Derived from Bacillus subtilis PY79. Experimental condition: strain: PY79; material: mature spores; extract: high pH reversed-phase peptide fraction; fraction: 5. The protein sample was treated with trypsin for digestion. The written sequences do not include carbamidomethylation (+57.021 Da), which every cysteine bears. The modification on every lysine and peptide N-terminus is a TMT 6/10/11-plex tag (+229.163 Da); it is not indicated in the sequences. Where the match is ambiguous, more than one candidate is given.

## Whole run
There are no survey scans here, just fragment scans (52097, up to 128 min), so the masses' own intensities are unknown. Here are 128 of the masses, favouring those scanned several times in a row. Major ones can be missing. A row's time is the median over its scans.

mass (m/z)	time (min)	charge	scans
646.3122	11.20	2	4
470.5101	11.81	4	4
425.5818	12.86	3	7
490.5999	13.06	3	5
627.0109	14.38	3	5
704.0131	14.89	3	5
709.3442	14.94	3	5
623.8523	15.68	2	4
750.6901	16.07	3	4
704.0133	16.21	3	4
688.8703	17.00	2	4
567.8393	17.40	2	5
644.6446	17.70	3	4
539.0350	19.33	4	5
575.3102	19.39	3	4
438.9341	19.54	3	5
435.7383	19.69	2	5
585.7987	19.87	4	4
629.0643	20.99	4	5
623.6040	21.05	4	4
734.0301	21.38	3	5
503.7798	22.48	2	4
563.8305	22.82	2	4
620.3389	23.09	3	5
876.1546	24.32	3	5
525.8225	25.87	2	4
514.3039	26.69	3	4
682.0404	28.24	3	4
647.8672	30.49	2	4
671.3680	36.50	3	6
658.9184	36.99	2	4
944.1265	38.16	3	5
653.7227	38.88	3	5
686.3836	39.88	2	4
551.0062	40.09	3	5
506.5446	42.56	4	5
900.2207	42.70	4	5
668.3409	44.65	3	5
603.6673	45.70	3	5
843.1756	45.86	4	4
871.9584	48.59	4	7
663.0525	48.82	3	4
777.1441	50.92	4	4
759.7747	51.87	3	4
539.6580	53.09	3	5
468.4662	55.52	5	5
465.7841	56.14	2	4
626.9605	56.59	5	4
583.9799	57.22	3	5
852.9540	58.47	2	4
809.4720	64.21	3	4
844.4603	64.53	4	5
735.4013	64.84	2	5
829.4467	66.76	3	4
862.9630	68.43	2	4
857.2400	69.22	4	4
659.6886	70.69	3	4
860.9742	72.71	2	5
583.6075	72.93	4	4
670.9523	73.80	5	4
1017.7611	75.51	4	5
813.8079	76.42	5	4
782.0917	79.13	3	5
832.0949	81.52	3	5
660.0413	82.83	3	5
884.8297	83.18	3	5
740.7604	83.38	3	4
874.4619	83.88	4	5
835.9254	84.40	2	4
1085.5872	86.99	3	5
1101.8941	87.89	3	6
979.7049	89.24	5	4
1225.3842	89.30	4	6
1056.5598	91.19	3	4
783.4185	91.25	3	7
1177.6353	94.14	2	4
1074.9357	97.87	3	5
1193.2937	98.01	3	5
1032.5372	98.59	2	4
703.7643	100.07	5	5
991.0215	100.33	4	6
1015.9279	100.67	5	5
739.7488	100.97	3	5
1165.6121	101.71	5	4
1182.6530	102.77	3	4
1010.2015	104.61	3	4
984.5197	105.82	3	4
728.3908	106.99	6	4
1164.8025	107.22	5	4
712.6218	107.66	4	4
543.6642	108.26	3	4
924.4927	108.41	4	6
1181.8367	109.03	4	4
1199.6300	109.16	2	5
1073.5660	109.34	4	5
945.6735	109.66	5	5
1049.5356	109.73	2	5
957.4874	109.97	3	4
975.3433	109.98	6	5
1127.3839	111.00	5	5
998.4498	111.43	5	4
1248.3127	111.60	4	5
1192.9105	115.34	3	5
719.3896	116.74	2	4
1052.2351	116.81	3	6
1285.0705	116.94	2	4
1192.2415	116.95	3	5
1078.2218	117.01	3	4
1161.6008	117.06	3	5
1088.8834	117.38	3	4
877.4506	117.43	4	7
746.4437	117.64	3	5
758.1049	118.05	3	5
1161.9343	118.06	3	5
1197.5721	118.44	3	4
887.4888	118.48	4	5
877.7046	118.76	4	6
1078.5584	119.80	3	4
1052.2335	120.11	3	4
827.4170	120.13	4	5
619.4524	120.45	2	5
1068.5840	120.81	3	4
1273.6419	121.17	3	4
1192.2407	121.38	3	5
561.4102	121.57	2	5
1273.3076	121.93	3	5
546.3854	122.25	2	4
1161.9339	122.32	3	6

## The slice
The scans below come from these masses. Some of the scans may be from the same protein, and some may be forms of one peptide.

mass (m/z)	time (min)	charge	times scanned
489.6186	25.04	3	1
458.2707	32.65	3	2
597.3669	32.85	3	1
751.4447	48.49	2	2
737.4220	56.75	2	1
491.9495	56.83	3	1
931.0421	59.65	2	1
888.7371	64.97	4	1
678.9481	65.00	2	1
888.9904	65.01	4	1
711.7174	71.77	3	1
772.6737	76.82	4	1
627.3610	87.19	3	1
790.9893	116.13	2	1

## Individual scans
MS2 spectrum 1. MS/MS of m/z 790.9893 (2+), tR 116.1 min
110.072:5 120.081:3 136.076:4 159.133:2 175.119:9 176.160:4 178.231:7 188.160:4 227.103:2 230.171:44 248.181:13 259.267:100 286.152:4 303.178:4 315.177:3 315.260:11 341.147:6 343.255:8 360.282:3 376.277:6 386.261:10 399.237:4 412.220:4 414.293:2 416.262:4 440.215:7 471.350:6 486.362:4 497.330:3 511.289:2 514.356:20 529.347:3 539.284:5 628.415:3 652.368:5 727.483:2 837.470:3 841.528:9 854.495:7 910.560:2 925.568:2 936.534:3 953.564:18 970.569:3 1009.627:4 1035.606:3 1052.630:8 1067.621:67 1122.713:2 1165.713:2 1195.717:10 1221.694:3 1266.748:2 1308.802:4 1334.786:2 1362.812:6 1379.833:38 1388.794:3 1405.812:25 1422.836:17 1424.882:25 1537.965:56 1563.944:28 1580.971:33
Possible peptides:
1) VSLVFM(ox)LAVK (confidence 0.90)
Fragment annotation:
y1	376.277
y6	953.564
y7	1052.630
y8	1165.713
b2	416.262
b3	529.347
b4	628.415
b7	1035.606
y6-NH3	936.534
parent	1580.971
imm. F	120.081
cleaved tag	230.171

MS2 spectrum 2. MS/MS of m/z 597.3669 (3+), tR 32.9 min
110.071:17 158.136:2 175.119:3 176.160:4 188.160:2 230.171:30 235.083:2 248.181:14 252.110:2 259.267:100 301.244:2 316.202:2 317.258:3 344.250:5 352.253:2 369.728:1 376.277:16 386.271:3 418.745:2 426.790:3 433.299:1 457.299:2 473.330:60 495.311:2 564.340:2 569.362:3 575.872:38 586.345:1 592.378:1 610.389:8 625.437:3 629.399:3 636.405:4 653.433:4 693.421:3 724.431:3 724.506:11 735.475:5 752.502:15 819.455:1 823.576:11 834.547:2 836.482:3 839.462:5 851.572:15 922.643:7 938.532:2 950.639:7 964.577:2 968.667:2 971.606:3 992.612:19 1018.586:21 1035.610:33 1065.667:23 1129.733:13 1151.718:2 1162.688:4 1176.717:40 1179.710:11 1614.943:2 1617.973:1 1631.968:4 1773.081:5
Possible peptides:
1) RPVAVVVN(deam)NHPK as its M+1 isotope (confidence 0.90)
Fragment annotation:
y1	376.277
y2	473.330
y3	610.389
y4	724.431
y5	839.462
y6	938.532
b1	386.271
b4	653.433
b5	752.502
b6	851.572
b7	950.639
b8	1065.667
b9	1179.710
y3-H2O	592.378
b4-NH3	636.405
b5-NH3	735.475
b6-NH3	834.547
b9-NH3	1162.688
a4	625.437
a5	724.506
a6	823.576
a7	922.643
a9	1151.718
imm. H	110.071
cleaved tag	230.171

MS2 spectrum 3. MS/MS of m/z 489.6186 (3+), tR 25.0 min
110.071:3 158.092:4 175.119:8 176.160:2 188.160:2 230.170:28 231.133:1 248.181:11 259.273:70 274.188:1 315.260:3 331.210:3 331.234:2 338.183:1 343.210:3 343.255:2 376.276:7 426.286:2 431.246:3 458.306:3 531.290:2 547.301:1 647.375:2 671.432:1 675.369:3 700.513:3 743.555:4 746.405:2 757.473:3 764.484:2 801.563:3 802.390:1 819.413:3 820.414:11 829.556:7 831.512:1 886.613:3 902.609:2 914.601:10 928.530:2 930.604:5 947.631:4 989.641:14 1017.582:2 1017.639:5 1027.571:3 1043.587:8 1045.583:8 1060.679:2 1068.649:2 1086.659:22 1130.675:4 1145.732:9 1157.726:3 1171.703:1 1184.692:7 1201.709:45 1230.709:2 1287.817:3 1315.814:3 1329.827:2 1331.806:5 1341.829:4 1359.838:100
Possible peptides: no confident match

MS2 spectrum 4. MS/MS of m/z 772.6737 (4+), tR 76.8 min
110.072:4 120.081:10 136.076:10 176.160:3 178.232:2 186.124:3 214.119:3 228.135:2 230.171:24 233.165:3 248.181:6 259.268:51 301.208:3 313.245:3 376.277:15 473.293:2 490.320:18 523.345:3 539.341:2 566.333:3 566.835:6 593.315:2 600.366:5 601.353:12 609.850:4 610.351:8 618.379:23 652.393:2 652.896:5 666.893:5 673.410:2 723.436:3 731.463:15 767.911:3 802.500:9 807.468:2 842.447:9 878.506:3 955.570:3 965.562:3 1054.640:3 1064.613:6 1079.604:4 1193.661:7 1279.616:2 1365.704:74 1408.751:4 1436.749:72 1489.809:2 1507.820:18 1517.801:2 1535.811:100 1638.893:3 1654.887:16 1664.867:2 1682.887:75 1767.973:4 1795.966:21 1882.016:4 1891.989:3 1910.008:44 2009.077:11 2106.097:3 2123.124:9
Possible peptides:
1) AYENKEGDAVFINVNYAIQNK (confidence 0.99)
Fragment annotation:
y1	376.277
y2	490.320
y3	618.379
y4	731.463
y5	802.500
y6	965.562
y7	1079.604
b1	301.208
b3	593.315
b5	1064.613
b6	1193.661
b8	1365.704
b9	1436.749
b10	1535.811
b11	1682.887
b12	1795.966
b13	1910.008
b14	2009.077
b15	2123.124
y2-NH3	473.293
y3-H2O	600.366
y3-NH3	601.353
b10-H2O	1517.801
b11-H2O	1664.867
b13-H2O	1891.989
b15-NH3	2106.097
a9	1408.751
a10	1507.820
a11	1654.887
a12	1767.973
a13	1882.016
NV-CO internal	186.124
NV internal	214.119
IN internal	228.135
imm. F	120.081
imm. Y	136.076
cleaved tag	230.171

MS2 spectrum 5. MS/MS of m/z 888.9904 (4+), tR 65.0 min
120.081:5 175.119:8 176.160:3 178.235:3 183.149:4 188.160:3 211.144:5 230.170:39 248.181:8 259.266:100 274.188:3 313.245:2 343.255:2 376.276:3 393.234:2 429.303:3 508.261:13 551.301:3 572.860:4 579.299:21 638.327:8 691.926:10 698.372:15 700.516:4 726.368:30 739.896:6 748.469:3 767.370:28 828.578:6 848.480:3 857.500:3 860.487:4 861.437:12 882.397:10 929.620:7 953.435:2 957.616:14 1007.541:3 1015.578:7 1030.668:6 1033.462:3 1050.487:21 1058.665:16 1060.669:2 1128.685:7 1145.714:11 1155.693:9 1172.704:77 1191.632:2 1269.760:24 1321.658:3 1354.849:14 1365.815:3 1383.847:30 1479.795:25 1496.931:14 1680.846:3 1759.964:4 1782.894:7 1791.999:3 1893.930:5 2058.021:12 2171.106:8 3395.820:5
Possible peptides:
1) LKQETNPLLFQTSDAKPAN(deam)ESYNVR as its M+1 isotope (confidence 0.85)
2) LKQETNPLLFQ(deam)TSDAKPAN(deam)ESYNVR (confidence 0.05)
A deamidated peptide is hard to tell from a heavier isotope of the unmodified one.
Fragment annotation under the best match:
y1	175.119
y2	274.188
y5	638.327
y6	767.370
y7	882.397
y8	953.435
y9	1050.487
y11++	739.896
y13	1680.846
b1	343.255
b2	700.516
b3	828.578
b4	957.616
b5	1058.665
b6	1172.704
b7	1269.760
b8++	691.926
b9++	748.469
y9-NH3	1033.462
b8-NH3	1365.815
a4	929.620
a5	1030.668
imm. F	120.081
cleaved tag	230.170

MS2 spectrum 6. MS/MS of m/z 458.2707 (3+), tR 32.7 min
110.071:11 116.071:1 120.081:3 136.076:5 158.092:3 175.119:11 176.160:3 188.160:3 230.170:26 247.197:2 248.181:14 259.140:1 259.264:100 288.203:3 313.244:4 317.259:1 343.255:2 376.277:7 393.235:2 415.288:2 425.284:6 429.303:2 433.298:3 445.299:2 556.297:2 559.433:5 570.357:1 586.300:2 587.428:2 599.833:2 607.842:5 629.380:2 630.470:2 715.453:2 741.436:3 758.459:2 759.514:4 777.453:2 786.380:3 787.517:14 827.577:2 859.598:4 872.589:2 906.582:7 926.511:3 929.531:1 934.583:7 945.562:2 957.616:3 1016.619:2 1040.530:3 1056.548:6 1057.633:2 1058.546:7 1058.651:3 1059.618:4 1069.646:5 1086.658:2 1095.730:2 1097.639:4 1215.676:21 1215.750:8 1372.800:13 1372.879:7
Possible peptides:
1) KAEFYTR (confidence 0.98)
Fragment annotation:
y1	175.119
y4	586.300
y6	786.380
b1	587.428
b3	787.517
b4	934.583
b5	1097.639
y1-NH3	158.092
y2-NH3	259.140
a1	559.433
a2	630.470
a3	759.514
a4	906.582
a5	1069.646
parent	1372.800
imm. F	120.081
imm. Y	136.076
cleaved tag	230.170

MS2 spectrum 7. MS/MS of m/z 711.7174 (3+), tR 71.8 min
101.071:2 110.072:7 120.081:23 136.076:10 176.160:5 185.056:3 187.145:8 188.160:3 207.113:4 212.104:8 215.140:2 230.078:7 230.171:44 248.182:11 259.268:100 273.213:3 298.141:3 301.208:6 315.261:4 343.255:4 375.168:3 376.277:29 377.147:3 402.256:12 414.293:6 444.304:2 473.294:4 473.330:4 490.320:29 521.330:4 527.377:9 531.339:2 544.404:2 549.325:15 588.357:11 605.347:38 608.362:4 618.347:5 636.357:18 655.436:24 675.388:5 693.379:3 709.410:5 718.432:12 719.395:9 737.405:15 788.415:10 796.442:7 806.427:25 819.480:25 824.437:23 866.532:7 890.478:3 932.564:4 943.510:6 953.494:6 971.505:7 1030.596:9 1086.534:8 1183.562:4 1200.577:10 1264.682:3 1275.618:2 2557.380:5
Possible peptides:
1) ATFSTSFN(deam)NITIDNK as its M+1 isotope (confidence 0.85)
2) ATFSTSFNN(deam)ITIDNK as its M+1 isotope (confidence 0.05)
Fragment annotation under the best match:
y1	376.277
y2	490.320
y3	605.347
y4	718.432
y5	819.480
y6	932.564
b1	301.208
b2	402.256
b3	549.325
b4	636.357
b5	737.405
b6	824.437
b7	971.505
b8	1086.534
b9	1200.577
y2-NH3	473.294
b4-H2O	618.347
b5-H2O	719.395
b6-H2O	806.427
b7-H2O	953.494
a1	273.213
a3	521.330
a4	608.362
a5	709.410
a6	796.442
a7	943.510
IT-CO internal	187.145
IT internal	215.140
N(deam)N internal	230.078
FN(deam)N internal	377.147
imm. F	120.081
cleaved tag	230.171

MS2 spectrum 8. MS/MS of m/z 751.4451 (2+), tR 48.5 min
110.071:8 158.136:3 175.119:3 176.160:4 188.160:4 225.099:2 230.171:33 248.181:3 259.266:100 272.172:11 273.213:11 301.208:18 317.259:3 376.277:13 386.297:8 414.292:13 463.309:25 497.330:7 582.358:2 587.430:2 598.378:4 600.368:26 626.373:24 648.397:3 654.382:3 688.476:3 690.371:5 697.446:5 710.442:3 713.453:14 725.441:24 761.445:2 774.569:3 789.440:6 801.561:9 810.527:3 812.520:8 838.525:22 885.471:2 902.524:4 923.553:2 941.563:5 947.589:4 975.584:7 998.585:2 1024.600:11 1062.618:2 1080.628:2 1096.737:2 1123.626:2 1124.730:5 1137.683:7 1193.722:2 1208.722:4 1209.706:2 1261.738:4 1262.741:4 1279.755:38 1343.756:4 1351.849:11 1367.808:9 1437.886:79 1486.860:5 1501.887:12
Possible peptides:
1) ALM(ox)EVLHSK (confidence 0.99)
Fragment annotation:
y1	376.277
y2	463.309
y3	600.368
y4	713.453
y5	812.520
y6	941.563
b1	301.208
b2	414.292
b4	690.371
b5	789.440
b6	902.524
y3-H2O	582.358
y6-H2O	923.553
y7-CH4SO	1024.600
y8-CH4SO	1137.683
b3-CH4SO	497.330
b4-CH4SO	626.373
b5-CH4SO	725.441
b6-CH4SO	838.525
b7-CH4SO	975.584
b8-CH4SO	1062.618
a1	273.213
a2	386.297
a5	761.445
parent	1501.887
imm. H	110.071
cleaved tag	230.171

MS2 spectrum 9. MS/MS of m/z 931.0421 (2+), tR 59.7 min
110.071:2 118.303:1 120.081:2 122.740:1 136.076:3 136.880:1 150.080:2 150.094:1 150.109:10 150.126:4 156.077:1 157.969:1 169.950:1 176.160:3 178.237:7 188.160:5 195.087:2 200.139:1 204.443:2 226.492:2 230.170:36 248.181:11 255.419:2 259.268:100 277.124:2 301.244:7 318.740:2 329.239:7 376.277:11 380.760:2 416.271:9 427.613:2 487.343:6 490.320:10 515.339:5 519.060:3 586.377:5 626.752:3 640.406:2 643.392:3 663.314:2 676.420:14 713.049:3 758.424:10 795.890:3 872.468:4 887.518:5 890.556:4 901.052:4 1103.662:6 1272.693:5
Possible peptides:
1) VSVAGN(deam)NVTISVNK (confidence 0.99)
Fragment annotation:
y1	376.277
y2	490.320
y4	676.420
y6	890.556
y8	1103.662
b1	329.239
b2	416.271
b3	515.339
b4	586.377
b5	643.392
b6	758.424
b7	872.468
b11	1272.693
a1	301.244
a3	487.343
cleaved tag	230.170

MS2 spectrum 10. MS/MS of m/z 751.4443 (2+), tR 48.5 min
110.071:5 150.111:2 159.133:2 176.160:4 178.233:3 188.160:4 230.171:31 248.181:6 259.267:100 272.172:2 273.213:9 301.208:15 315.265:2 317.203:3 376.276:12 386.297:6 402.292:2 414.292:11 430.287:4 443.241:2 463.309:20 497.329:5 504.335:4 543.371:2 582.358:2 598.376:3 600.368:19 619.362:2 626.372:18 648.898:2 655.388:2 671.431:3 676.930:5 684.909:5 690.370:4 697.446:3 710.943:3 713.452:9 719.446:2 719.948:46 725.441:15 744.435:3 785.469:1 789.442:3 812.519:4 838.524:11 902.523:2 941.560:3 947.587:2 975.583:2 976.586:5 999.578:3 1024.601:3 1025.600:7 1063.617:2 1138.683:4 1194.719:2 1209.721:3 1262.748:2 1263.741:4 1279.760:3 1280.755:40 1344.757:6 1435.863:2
The same precursor as scan 8 and at about the same time. The peaks in common include that scan's b5, b6, y1, y2, y3, y4, y5 and y6.
Possible peptides:
1) ALM(ox)EVLHSK (confidence 0.99)
Fragment annotation:
y1	376.276
y2	463.309
y3	600.368
y4	713.452
y5	812.519
y6	941.560
b1	301.208
b2	414.292
b4	690.370
b5	789.442
b6	902.523
y3-H2O	582.358
y7-CH4SO	1024.601
b3-CH4SO	497.329
b4-CH4SO	626.372
b5-CH4SO	725.441
b6-CH4SO	838.524
b7-CH4SO	975.583
a1	273.213
a2	386.297
parent-CH4SO++	719.446
imm. H	110.071
cleaved tag	230.171

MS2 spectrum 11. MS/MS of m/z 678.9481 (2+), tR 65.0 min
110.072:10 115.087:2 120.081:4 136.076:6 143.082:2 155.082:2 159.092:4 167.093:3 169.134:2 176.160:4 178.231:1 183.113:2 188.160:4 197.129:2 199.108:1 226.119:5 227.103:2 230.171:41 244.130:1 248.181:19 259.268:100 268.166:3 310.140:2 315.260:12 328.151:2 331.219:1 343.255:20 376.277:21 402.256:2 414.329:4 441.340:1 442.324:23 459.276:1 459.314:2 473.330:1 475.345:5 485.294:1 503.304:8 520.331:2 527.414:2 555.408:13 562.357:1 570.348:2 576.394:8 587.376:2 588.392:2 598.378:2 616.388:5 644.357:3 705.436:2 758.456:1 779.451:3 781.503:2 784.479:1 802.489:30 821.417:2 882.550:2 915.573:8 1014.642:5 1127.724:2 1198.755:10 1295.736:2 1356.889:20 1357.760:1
Possible peptides:
1) IVLPETVK (confidence 0.99)
Fragment annotation:
y1	376.277
y2	475.345
y3	576.394
y4	705.436
y5	802.489
y6	915.573
y7	1014.642
b1	343.255
b2	442.324
b3	555.408
b5	781.503
b6	882.550
y5-H2O	784.479
a1	315.260
a2	414.329
a3	527.414
parent	1356.889
PET-H2O internal	310.140
PET internal	328.151
cleaved tag	230.171

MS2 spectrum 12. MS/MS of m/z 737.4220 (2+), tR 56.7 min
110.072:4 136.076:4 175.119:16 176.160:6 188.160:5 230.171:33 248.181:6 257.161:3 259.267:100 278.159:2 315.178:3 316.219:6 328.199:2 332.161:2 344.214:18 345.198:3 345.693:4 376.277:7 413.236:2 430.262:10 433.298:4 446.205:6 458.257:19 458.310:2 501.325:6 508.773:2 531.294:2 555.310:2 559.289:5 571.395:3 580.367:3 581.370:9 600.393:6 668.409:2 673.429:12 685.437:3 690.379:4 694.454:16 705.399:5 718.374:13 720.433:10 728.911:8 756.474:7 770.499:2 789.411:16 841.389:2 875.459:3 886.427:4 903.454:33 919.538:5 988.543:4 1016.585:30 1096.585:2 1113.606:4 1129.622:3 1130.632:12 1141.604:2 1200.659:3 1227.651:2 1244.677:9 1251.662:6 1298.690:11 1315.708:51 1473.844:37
Possible peptides:
1) NNPYANIIAVR (confidence 0.99)
Fragment annotation:
y1	175.119
y4	458.310
y5	571.395
y6	685.437
y7	756.474
y8	919.538
y9	1016.585
y10	1130.632
b1	344.214
b2	458.257
b3	555.310
b4	718.374
b5	789.411
b6	903.454
b8	1129.622
b9	1200.659
y2-NH3	257.161
y3-NH3	328.199
y6-NH3	668.409
y10-NH3	1113.606
b6-NH3	886.427
a1	316.219
a2	430.262
a4	690.379
a6	875.459
parent-NH3++	728.911
parent	1473.844
PYA internal	332.161
NPYA internal	446.205
PYANI internal	559.289
imm. Y	136.076
cleaved tag	230.171

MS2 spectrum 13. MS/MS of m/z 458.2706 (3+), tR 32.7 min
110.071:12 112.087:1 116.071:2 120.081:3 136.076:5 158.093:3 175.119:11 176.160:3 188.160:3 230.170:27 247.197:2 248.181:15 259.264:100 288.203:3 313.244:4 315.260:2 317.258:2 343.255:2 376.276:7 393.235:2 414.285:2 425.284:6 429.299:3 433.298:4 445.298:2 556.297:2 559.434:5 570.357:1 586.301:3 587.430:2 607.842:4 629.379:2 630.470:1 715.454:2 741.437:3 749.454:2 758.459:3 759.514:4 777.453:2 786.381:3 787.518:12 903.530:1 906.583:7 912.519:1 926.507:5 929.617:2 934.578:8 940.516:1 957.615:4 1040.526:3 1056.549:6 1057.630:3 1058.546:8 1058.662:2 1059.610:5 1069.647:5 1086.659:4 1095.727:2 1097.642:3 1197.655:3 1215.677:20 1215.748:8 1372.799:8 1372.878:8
Same precursor as scan 6 and at about the same time. Shared peaks include scan 6's b1, b4, b5, y1, y4 and y6.
Possible peptides:
1) KAEFYTR (confidence 0.99)
Fragment annotation:
y1	175.119
y4	586.301
y6	786.381
b1	587.430
b4	934.578
b5	1097.642
y1-NH3	158.093
a1	559.434
a2	630.470
a3	759.514
a4	906.583
a5	1069.647
parent	1372.799
imm. R-NH3	112.087
imm. F	120.081
imm. Y	136.076
cleaved tag	230.170

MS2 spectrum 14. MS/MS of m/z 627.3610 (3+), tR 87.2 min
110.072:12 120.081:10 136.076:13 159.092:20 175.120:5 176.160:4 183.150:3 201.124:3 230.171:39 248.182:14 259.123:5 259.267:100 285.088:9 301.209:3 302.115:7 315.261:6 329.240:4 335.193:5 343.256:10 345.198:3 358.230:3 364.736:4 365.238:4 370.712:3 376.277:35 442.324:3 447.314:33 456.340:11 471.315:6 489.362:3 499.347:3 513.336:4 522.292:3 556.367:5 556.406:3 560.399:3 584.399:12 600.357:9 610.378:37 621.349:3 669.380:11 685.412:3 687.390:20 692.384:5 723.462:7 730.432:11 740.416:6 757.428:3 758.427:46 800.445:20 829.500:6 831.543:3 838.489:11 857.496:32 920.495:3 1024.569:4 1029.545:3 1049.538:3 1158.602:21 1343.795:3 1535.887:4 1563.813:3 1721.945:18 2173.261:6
Possible peptides:
1) DLYAVEEWLKR (confidence 0.90)
Fragment annotation:
y1	175.120
y4	831.543
y10	1535.887
b1	345.198
b3	621.349
b4	692.384
b6	920.495
b7	1049.538
imm. Y	136.076
imm. W	159.092
cleaved tag	230.171

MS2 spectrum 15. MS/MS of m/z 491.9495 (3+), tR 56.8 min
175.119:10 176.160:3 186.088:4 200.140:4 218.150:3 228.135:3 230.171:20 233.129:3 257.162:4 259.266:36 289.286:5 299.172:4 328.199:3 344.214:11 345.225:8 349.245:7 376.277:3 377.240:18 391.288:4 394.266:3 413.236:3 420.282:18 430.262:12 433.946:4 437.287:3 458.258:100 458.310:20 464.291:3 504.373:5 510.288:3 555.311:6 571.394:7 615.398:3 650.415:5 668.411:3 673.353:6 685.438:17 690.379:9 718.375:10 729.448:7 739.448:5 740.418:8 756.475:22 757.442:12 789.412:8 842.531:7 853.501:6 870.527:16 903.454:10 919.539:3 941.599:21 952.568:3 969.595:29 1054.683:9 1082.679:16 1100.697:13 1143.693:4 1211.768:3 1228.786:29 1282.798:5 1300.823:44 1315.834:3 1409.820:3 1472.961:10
The same neutral mass as scan 12, at another charge and at about the same time. The peaks in common include scan 12's b5, b6, y1, y4, y5, y6, y7 and y8.
Possible peptides:
1) NNPYANIIAVR (confidence 0.99)
Fragment annotation:
y1	175.119
y3	345.225
y4	458.310
y5	571.394
y6	685.438
y7	756.475
y8	919.539
b1	344.214
b2	458.258
b3	555.311
b4	718.375
b5	789.412
b6	903.454
y2-NH3	257.162
y3-NH3	328.199
y6-NH3	668.411
y7-NH3	739.448
a2	430.262
a4	690.379
ANI internal	299.172
cleaved tag	230.171

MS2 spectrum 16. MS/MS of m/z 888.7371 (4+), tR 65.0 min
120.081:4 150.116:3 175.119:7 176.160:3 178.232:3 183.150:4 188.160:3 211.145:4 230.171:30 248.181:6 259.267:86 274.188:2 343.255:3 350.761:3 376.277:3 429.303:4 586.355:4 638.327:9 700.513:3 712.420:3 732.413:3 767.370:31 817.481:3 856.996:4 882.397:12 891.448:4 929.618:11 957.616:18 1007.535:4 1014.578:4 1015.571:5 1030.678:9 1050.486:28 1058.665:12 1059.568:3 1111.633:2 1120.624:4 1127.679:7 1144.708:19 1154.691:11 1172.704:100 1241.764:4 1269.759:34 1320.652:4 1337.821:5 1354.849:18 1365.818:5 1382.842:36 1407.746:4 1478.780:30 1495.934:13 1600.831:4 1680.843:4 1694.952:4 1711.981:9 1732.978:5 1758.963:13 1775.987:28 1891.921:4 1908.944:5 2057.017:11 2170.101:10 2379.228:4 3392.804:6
Possible peptides:
1) LKQETNPLLFQTSDAKPAN(deam)ESYNVR (confidence 0.99)
Fragment annotation:
y1	175.119
y2	274.188
y5	638.327
y6	767.370
y7	882.397
y9	1050.486
y10	1407.746
y11	1478.780
y13	1680.843
y14++	891.448
y16	2057.017
y17	2170.101
b1	343.255
b2	700.513
b2++	350.761
b4	957.616
b5	1058.665
b6	1172.704
b7	1269.759
b8	1382.842
b9	1495.934
b6-H2O	1154.691
b8-NH3	1365.818
a4	929.618
a6	1144.708
a7	1241.764
a8	1354.849
PL-CO internal	183.150
PL internal	211.145
AK internal	429.303
imm. F	120.081
cleaved tag	230.171

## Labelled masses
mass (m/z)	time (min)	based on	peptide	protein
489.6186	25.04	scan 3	not assigned	-
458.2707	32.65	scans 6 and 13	KAEFYTR	yerB
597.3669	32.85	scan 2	RPVAVVVN(deam)NHPK as its M+1 isotope	yerB
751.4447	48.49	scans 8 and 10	ALM(ox)EVLHSK	metQ
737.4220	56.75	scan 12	NNPYANIIAVR	metQ
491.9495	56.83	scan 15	NNPYANIIAVR	metQ
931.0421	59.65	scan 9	VSVAGN(deam)NVTISVNK	yncM
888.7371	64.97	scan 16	LKQETNPLLFQTSDAKPAN(deam)ESYNVR	yerB
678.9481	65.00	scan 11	IVLPETVK	yncM
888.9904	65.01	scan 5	LKQETNPLLFQTSDAKPAN(deam)ESYNVR as its M+1 isotope	yerB
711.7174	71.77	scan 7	ATFSTSFN(deam)NITIDNK as its M+1 isotope	yncM
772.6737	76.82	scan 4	AYENKEGDAVFINVNYAIQNK	metQ
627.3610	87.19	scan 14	DLYAVEEWLKR	manR
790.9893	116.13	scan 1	VSLVFM(ox)LAVK	manR

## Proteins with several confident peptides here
- Scans 1 and 14: 2 peptides of Transcriptional regulator ManR (manR, O31644). These scans cover residues 131-141 and 597-606 of its 648 residues.
- Scans 2, 5, 6, 13 and 16: 3 peptides of Putative lipoprotein YerB (yerB, O34968). These scans cover residues 50-61, 180-204 and 223-229 of its 331 residues.
- Scans 4, 8, 10, 12 and 15: 3 peptides of Methionine-binding lipoprotein MetQ (metQ, O32167). These scans cover residues 191-211, 226-236 and 247-255 of its 274 residues.
- Scans 7, 9 and 11: 3 peptides of Uncharacterized protein YncM (yncM, O31803). These scans cover residues 72-79, 209-223 and 237-250 of its 250 residues.